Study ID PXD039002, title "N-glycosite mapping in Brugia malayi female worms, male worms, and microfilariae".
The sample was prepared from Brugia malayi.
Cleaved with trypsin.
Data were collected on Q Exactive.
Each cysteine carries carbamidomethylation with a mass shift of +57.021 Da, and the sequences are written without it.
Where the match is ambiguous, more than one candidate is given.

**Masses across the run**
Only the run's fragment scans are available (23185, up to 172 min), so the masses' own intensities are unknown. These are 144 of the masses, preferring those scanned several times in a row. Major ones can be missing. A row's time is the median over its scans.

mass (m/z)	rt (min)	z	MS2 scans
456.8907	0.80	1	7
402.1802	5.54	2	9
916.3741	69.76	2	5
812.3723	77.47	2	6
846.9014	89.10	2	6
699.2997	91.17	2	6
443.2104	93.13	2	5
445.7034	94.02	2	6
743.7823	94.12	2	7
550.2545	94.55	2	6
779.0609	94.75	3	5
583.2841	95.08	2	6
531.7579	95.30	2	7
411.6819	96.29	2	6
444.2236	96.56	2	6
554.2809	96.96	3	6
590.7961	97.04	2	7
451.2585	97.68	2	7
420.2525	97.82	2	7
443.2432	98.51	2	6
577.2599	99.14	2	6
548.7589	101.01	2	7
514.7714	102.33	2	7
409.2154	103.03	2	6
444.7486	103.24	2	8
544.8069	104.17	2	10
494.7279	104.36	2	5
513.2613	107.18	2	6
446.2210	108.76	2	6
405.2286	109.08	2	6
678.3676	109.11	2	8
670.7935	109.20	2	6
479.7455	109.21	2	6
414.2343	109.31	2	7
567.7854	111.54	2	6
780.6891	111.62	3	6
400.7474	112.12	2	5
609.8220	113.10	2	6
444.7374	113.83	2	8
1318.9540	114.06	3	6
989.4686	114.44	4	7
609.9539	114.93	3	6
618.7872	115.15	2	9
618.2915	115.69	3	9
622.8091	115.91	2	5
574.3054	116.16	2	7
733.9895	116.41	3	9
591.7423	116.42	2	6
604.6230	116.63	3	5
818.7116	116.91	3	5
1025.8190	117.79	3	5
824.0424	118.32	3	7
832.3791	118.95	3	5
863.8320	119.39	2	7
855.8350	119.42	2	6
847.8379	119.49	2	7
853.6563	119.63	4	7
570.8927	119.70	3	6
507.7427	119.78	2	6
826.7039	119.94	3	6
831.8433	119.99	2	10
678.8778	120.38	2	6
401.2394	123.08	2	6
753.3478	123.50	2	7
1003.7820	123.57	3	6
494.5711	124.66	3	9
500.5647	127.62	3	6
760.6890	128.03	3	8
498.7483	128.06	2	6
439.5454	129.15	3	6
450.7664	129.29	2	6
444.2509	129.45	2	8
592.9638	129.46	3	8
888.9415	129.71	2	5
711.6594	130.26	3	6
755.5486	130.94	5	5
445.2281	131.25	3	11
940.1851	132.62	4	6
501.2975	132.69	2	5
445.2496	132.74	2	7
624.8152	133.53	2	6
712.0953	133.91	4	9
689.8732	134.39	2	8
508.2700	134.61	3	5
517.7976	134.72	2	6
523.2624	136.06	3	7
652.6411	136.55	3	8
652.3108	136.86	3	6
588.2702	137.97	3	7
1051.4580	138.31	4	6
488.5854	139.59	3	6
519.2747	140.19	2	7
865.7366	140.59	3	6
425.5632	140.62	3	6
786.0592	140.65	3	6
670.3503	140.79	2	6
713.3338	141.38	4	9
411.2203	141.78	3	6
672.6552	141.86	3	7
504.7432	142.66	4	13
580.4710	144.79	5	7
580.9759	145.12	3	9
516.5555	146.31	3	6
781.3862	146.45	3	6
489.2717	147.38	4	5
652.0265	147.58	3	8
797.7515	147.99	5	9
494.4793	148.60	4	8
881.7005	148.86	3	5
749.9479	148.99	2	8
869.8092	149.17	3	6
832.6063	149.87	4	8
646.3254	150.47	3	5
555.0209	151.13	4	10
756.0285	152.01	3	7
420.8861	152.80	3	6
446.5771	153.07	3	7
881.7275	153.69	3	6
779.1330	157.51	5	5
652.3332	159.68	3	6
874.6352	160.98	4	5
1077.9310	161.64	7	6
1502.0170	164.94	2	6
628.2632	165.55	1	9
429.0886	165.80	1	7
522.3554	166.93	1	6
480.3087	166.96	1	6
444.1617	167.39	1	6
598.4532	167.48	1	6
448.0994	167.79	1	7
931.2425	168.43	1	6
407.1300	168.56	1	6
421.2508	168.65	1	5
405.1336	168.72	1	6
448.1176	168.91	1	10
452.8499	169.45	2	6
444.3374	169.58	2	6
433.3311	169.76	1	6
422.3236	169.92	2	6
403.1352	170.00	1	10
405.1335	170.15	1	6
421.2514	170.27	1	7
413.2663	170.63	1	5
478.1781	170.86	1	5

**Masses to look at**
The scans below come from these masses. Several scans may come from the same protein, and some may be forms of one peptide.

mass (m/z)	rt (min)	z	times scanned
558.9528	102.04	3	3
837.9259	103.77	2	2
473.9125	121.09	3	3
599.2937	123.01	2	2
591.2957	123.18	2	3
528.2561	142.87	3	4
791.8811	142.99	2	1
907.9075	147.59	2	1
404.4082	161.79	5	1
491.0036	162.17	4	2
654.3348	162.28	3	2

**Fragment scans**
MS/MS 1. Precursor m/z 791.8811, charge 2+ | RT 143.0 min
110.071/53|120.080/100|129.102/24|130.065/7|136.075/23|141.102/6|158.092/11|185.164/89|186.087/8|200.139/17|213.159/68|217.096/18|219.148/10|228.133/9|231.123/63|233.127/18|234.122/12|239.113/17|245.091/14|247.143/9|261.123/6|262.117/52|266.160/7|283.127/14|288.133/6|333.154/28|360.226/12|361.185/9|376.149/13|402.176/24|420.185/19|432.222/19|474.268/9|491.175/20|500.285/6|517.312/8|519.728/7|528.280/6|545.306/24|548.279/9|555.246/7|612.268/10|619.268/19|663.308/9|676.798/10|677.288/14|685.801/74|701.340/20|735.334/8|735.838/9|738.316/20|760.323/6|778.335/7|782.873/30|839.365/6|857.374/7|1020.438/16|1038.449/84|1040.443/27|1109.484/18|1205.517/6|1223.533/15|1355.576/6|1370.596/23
Proposed peptides: {"IVFNAPYDDKHTY": "99%"}
Source protein: Major sperm protein (A0A5S6PMP6)
Peak identities:
120.080: immonium F
185.164: a2
1038.449: y8
685.801: y11^2
213.159: b2
110.071: immonium H
262.117: int FN
782.873: parent-H2O^2
333.154: int FNA
402.176: y3-H2O
545.306: b5
136.075: immonium Y
1370.596: y11
701.340: b12^2
491.175: int PYDD
619.268: int PYDDK
420.185: y3
432.222: int VFNA
233.127: int PY-CO
1109.484: y9
239.113: int HT
1020.438: y8-H2O
1223.533: y10
283.127: y2
677.288: y11-NH3^2
376.149: int PYD
234.122: int FN-CO
360.226: b3
158.092: int NA-CO
219.148: int VF-CO
612.268: y10^2
676.798: y11-H2O^2
361.185: int VFN
663.308: y5
548.279: y4
474.268: b4
735.838: y12^2 isotope
247.143: int VF
517.312: a5
735.334: y12^2
186.087: int NA
778.335: y6
519.728: y8^2
555.246: y9^2
266.160: int KH
261.123: int PY
528.280: b5-NH3
760.323: y6-H2O
1205.517: y10-H2O

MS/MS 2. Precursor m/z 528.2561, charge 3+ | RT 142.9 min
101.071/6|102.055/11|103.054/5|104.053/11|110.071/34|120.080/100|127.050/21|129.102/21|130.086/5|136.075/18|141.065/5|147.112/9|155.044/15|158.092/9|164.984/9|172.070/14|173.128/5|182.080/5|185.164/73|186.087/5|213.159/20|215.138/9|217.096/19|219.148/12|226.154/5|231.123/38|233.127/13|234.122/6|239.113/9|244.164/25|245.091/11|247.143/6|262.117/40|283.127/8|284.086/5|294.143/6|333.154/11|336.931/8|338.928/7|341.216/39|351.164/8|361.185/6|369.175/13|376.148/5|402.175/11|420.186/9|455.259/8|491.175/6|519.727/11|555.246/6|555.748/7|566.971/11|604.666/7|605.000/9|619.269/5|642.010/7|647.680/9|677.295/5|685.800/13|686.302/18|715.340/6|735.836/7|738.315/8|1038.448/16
Same neutral mass as scan 1, at another charge and at about the same time. The peaks in common include that scan's b2, y2, y3, y8, y8^2, y9^2 and y11^2.
Proposed peptides: {"IVFNAPYDDKHTY": "85%"}
Source protein: Major sperm protein (A0A5S6PMP6)
Peak identities:
120.080: immonium F
185.164: a2
110.071: immonium H
213.159: b2
136.075: immonium Y
686.302: y11^2 isotope
1038.448: y8
685.800: y11^2
333.154: int FNA
519.727: y8^2
402.175: y3-H2O
420.186: y3
283.127: y2
555.748: y9^2 isotope
555.246: y9^2
361.185: int VFN
491.175: int PYDD
376.148: int PYD
619.269: int PYDDK
182.080: y1

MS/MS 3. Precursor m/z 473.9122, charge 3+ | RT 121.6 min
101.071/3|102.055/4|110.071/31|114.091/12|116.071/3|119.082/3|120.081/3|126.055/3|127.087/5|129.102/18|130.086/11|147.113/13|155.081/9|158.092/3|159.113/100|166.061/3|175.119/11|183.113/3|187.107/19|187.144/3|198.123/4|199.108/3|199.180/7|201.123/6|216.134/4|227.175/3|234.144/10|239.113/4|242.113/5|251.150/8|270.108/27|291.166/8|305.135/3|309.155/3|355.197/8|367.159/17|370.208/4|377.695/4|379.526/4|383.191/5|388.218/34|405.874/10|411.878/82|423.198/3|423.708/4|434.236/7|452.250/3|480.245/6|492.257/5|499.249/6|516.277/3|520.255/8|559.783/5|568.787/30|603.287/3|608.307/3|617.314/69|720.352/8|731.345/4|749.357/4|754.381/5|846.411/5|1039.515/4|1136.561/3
Proposed peptides: {"SVPPGDIHTQPGSK": "99%"}
Source protein: a variant or close relative of Major sperm protein (A0A5S6PMP6)
Peak identities:
159.113: a2
411.878: y12^3
388.218: y4
110.071: immonium H
568.787: y11^2
270.108: int PGD
187.107: b2
129.102: y1-H2O
367.159: int PPGD
147.113: y1
130.086: y1-NH3
234.144: y2
155.081: int PG
520.255: y10^2
291.166: y3
251.150: int IH
434.236: y8^2
480.245: int PPGDI
499.249: y5-NH3
754.381: y7
559.783: y11-H2O^2
127.087: int PG-CO
242.113: int PGS
383.191: int PGDI
216.134: y2-H2O
379.526: y11^3
370.208: y4-H2O
1039.515: y10
377.695: y7^2
239.113: int HT
608.307: y12-H2O^2
101.071: immonium Q
516.277: y5
423.198: int GDIH
1136.561: y11

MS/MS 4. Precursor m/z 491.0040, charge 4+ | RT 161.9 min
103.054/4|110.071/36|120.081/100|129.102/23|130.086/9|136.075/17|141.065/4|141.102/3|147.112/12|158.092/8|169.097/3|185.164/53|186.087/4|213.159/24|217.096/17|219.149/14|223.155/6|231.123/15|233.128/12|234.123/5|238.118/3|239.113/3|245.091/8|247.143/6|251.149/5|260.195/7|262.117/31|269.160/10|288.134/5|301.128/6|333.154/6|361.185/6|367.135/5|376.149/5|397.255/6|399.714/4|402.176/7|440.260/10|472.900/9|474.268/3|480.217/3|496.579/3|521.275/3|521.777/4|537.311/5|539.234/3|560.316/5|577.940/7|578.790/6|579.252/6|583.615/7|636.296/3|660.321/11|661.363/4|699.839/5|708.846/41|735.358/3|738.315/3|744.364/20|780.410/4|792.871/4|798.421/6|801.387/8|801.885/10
Against scan 1, the neutral mass is about 378.24 Da heavier. Recurring here: scan 1's b2 and b4. Moved by the same mass, divided by the ion's charge: that scan's y2 to 661.363 (y5 here), y3 to 798.421 (y6 here), y8^2 to 708.846 (y11^2 here), y9^2 to 744.364 (y12^2 here), y10^2 to 801.387 (y13^2 here).
Proposed peptides: {"IVFNAPYDDKHTYHIK": "99%"}
Source protein: Major sperm protein (A0A5S6PMP6)
Peak identities:
120.081: immonium F
185.164: a2
708.846: y11^2
110.071: immonium H
262.117: int FN
213.159: b2
129.102: y1-H2O
744.364: y12^2
136.075: immonium Y
219.149: int VF-CO
147.112: y1
660.321: y10^2
801.885: y13^2 isotope
130.086: y1-NH3
472.900: y11^3
801.387: y13^2
158.092: int NA-CO
583.615: y14^3
260.195: y2
402.176: int HTY
333.154: int FNA
301.128: int YH
247.143: int VF
397.255: y3
223.155: int HI-CO
578.790: y9^2
361.185: int VFN
798.421: y6
699.839: y11-H2O^2
251.149: int HI
376.149: int PYD
560.316: y4
234.123: int FN-CO
661.363: y5
186.087: int NA
792.871: y13-NH3^2
780.410: y6-H2O
521.777: y8^2 isotope
399.714: y6^2
735.358: y12-H2O^2
141.102: int AP-CO
496.579: y12^3
169.097: int AP
239.113: int HT
539.234: int HTYH
474.268: b4
521.275: y8^2

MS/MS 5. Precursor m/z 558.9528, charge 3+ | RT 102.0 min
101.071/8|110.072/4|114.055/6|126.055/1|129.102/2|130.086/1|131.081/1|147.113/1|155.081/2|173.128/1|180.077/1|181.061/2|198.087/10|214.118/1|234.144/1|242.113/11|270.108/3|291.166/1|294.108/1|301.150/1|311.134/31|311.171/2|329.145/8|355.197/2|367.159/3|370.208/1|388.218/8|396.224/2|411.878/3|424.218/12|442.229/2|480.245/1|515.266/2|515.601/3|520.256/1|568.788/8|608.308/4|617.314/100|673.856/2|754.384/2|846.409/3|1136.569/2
Proposed peptides: {"[Acetyl]-AQSIPPGDIHTQPGSK": "95%"}
Source protein: Major sperm protein (A0A5S6PMP6)
Peak identities:
311.134: b3-H2O
424.218: b4-H2O
242.113: b2
388.218: y4
101.071: immonium Q
568.788: y11^2
329.145: b3
114.055: b1
110.072: immonium H
608.308: y12-H2O^2
367.159: int PPGD
270.108: int PGD
1136.569: y11
129.102: y1-H2O
754.384: y7
673.856: y13^2
155.081: int PG
442.229: b4
234.144: y2
520.256: y10^2
301.150: a3
147.113: y1
480.245: int PPGDI
214.118: a2
130.086: y1-NH3
291.166: y3
370.208: y4-H2O

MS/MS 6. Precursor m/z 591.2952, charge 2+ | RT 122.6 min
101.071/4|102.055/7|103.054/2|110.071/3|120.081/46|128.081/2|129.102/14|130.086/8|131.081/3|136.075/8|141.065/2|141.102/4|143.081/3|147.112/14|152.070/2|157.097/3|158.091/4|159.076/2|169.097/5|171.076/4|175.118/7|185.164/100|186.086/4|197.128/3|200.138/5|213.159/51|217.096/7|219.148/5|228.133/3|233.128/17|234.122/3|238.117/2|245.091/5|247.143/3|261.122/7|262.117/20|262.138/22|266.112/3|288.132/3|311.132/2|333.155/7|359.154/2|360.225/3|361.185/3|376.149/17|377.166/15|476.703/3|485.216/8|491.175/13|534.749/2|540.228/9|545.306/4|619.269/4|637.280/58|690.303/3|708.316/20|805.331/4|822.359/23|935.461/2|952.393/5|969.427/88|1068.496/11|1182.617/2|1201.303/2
Compared with scan 2, the neutral mass is about 401.17 Da lighter. Shared peaks include scan 2's b2. Moved by the same mass, divided by the ion's charge: that scan's y8 to 637.280 (y5 here), y11^2 to 485.216 (y8^2 here).
Proposed peptides: {"IVFNAPYDDK": "99%"}
Source protein: Major sperm protein (A0A5S6PMP6)
Peak identities:
185.164: a2
969.427: y8
637.280: y5
213.159: b2
120.081: immonium F
822.359: y7
262.138: y2
708.316: y6
262.117: int FN
376.149: int PYD
233.128: int PY-CO
377.166: y3
129.102: y1-H2O
147.112: y1
491.175: int PYDD
1068.496: y9
540.228: y4
136.075: immonium Y
485.216: y8^2
130.086: y1-NH3
333.155: int FNA
261.122: int PY
169.097: int AP
219.148: int VF-CO
952.393: y8-NH3
805.331: y7-NH3
186.086: int NA
158.091: int NA-CO
545.306: b5
619.269: y5-H2O
141.102: int AP-CO
234.122: int FN-CO
360.225: b3
690.303: y6-H2O
247.143: int VF
476.703: y8-NH3^2
361.185: int VFN
359.154: y3-H2O
534.749: y9^2

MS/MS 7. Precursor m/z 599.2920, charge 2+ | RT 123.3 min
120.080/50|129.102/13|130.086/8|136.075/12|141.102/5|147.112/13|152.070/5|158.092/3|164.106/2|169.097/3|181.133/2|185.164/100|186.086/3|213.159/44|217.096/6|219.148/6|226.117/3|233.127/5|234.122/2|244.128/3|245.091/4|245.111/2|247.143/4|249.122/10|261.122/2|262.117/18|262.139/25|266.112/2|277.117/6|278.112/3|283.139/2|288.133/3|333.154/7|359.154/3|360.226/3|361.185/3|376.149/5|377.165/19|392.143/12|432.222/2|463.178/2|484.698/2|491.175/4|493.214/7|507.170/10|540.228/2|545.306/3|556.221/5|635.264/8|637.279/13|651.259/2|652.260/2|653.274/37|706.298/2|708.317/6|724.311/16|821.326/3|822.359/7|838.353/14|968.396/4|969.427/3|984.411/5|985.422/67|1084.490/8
Relative to scan 6, the neutral mass is about 15.99 Da heavier. The peaks in common include scan 6's b2, b3, b5, y1, y2, y3 and y4. Moved by the same mass, divided by the ion's charge: that scan's y5 to 653.274, y6 to 724.311, y7 to 838.353, y8 to 985.422, y8^2 to 493.214.
Proposed peptides: {"IVFNAP[Oxidation]YDDK": "70%"}
Source protein: Major sperm protein (A0A5S6PMP6), if the peptide is right
Peak identities:
185.164: a2
985.422: y8
120.080: immonium F
213.159: b2
653.274: y5
262.139: y2
377.165: y3
262.117: int FN
724.311: y6
838.353: y7
129.102: y1-H2O
147.112: y1
136.075: immonium Y
392.143: int P[Oxidation]YD
249.122: int P[Oxidation]Y-CO
507.170: int P[Oxidation]YDD
635.264: y5-H2O
130.086: y1-NH3
1084.490: y9
493.214: y8^2
333.154: int FNA
219.148: int VF-CO
277.117: int P[Oxidation]Y
968.396: y8-NH3
247.143: int VF
361.185: int VFN
186.086: int NA
821.326: y7-NH3
244.128: y2-H2O
360.226: b3
545.306: b5
359.154: y3-H2O
158.092: int NA-CO
540.228: y4
234.122: int FN-CO
484.698: y8-NH3^2
432.222: int VFNA
245.111: y2-NH3
463.178: int AP[Oxidation]YD
706.298: y6-H2O

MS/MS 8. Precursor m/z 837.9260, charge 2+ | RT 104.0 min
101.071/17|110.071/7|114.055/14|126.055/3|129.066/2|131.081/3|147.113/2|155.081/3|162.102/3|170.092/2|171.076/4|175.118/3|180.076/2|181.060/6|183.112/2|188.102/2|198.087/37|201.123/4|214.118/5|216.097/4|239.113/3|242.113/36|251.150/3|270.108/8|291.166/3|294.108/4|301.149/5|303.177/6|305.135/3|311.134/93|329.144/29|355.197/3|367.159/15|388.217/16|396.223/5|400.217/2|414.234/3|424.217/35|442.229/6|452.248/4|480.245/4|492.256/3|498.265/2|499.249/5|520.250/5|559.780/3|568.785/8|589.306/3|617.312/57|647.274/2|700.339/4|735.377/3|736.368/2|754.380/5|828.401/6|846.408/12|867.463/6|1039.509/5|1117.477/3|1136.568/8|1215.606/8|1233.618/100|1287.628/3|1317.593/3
Same neutral mass as scan 5, in a different charge state, but 2 min later. Shared peaks include scan 5's b3, b4, y1, y3, y4, y7, y11 and y11^2.
Proposed peptides: {"[Acetyl]-AQSIPPGDIHTQPGSK": "98%"}
Source protein: Major sperm protein (A0A5S6PMP6)
Peak identities:
1233.618: y12
311.134: b3-H2O
617.312: y12^2
198.087: int QS-H2O
242.113: b2
424.217: b4-H2O
329.144: b3
101.071: immonium Q
388.217: y4
367.159: int PPGD
114.055: b1
270.108: int PGD
568.785: y11^2
1215.606: y12-H2O
1136.568: y11
110.071: immonium H
867.463: y8
442.229: b4
301.149: a3
754.380: y7
1039.509: y10
520.250: int PGDIH
499.249: y5-NH3
214.118: a2
216.097: int QS
480.245: int PPGDI
201.123: int SI
251.150: int IH
414.234: a4
559.780: y11-H2O^2
1287.628: b12
291.166: y3
239.113: int HT
155.081: int PG
498.265: y5-H2O
147.113: y1
188.102: int QS-CO
183.112: int SI-H2O
736.368: y7-H2O

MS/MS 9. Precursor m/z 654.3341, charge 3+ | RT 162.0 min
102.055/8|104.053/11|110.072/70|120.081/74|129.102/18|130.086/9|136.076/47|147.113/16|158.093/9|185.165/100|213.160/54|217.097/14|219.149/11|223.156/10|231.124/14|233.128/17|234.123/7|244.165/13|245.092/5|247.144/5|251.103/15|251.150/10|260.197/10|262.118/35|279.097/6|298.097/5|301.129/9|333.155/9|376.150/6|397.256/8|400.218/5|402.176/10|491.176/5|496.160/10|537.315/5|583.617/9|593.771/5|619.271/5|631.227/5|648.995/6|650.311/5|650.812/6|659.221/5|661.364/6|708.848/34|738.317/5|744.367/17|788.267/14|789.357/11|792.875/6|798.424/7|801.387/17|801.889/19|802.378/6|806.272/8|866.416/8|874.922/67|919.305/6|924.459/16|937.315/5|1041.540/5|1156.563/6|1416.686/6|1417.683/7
Same neutral mass as scan 4, at another charge and at about the same time. Recurring here: that scan's y2, y3, y5, y6, y11^2, y12^2, y13^2 and y14^3.
Proposed peptides: {"IVFNAPYDDKHTYHIK": "99%"}
Source protein: Major sperm protein (A0A5S6PMP6)
Peak identities:
185.165: a2
120.081: immonium F
110.072: immonium H
874.922: y14^2
213.160: b2
136.076: immonium Y
262.118: int FN
708.848: y11^2
801.889: y13^2 isotope
129.102: y1-H2O
801.387: y13^2
744.367: y12^2
147.113: y1
924.459: y15^2
251.103: int YD-CO
219.149: int VF-CO
251.150: int HI
402.176: int HTY
223.156: int HI-CO
260.197: y2
333.155: int FNA
583.617: y14^3
130.086: y1-NH3
301.129: int YH
397.256: y3
866.416: y14-NH3^2
798.424: y6
1417.683: y11 isotope
234.123: int FN-CO
1416.686: y11
279.097: int YD
650.812: b11^2
376.150: int PYD
661.364: y5
1156.563: y9
792.875: y13-NH3^2
491.176: int PYDD
247.144: int VF
1041.540: y8
619.271: int PYDDK

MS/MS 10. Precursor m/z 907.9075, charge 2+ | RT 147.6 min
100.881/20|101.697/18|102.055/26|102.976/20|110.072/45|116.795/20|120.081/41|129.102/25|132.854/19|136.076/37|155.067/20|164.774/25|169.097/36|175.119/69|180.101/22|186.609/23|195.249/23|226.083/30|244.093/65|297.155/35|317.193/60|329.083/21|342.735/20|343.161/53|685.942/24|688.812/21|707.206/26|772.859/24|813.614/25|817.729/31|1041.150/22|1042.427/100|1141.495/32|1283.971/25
Proposed peptides: {"ENVLM[Oxidation]AVSCDTFDAAR": "90%"}
Source protein: a variant or close relative of Major sperm protein (A0A5S6PMP6)
Peak identities:
1042.427: y9
175.119: y1
244.093: b2
317.193: y3
343.161: b3
120.081: immonium F
1141.495: y10
226.083: b2-H2O
102.055: a1

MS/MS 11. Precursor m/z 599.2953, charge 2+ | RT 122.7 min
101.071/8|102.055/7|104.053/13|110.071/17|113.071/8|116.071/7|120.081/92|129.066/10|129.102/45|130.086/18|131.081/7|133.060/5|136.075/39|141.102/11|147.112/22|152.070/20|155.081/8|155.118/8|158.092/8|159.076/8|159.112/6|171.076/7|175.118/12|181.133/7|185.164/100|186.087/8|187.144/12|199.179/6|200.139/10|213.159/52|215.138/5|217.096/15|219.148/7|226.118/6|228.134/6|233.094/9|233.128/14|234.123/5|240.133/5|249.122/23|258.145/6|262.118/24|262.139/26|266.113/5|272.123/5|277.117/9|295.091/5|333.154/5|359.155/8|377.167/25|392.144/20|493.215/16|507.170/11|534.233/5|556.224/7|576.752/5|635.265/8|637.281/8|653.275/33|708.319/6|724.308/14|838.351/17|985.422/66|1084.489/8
Against scan 6, this peptide measures about 16.00 Da heavier. Recurring here: scan 6's b2, y1, y2 and y3. Moved by the same mass, divided by the ion's charge: that scan's y5 to 653.275, y6 to 724.308, y7 to 838.351, y8 to 985.422, y8^2 to 493.215.
Proposed peptides: {"IVFNAP[Oxidation]YDDK": "65%"}
Source protein: Major sperm protein (A0A5S6PMP6), if the peptide is right
Peak identities:
185.164: a2
120.081: immonium F
985.422: y8
213.159: b2
129.102: y1-H2O
136.075: immonium Y
653.275: y5
262.139: y2
377.167: y3
262.118: int FN
249.122: int P[Oxidation]Y-CO
147.112: y1
392.144: int P[Oxidation]YD
130.086: y1-NH3
838.351: y7
493.215: y8^2
724.308: y6
507.170: int P[Oxidation]YDD
277.117: int P[Oxidation]Y
186.087: int NA
635.265: y5-H2O
1084.489: y9
359.155: y3-H2O
158.092: int NA-CO
534.233: y9-NH3^2
333.154: int FNA
234.123: int FN-CO

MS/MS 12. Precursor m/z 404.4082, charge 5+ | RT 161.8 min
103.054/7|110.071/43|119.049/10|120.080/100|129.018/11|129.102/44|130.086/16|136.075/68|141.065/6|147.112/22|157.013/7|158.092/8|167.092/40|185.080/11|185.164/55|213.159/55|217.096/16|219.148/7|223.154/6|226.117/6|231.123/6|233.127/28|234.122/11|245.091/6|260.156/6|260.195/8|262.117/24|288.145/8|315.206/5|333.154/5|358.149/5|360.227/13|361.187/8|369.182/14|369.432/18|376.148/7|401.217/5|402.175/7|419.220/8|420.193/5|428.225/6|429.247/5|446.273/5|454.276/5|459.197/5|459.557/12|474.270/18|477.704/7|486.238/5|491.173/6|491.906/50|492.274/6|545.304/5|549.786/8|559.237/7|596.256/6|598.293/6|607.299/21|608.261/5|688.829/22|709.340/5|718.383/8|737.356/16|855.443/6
Proposed peptides: unassigned

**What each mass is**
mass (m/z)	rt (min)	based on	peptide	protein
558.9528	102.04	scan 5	[Acetyl]-AQSIPPGDIHTQPGSK	Major sperm protein (A0A5S6PMP6)
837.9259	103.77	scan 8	[Acetyl]-AQSIPPGDIHTQPGSK	Major sperm protein (A0A5S6PMP6)
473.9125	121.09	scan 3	SVPPGDIHTQPGSK	a variant or close relative of Major sperm protein (A0A5S6PMP6)
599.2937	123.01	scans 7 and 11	IVFNAP[Oxidation]YDDK (uncertain)	Major sperm protein (A0A5S6PMP6), if the peptide is right
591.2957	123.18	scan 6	IVFNAPYDDK	Major sperm protein (A0A5S6PMP6)
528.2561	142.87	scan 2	IVFNAPYDDKHTY	Major sperm protein (A0A5S6PMP6)
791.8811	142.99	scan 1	IVFNAPYDDKHTY	Major sperm protein (A0A5S6PMP6)
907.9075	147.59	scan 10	ENVLM[Oxidation]AVSCDTFDAAR	a variant or close relative of Major sperm protein (A0A5S6PMP6)
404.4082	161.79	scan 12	not assigned	-
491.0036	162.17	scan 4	IVFNAPYDDKHTYHIK	Major sperm protein (A0A5S6PMP6)
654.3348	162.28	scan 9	IVFNAPYDDKHTYHIK	Major sperm protein (A0A5S6PMP6)

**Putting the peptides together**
- Scans 1, 2, 3, 4, 5, 6, 8, 9 and 10: 6 peptides of Major sperm protein (A0A5S6PMP6) or of its close relatives. Scans 7 and 11 may belong here too.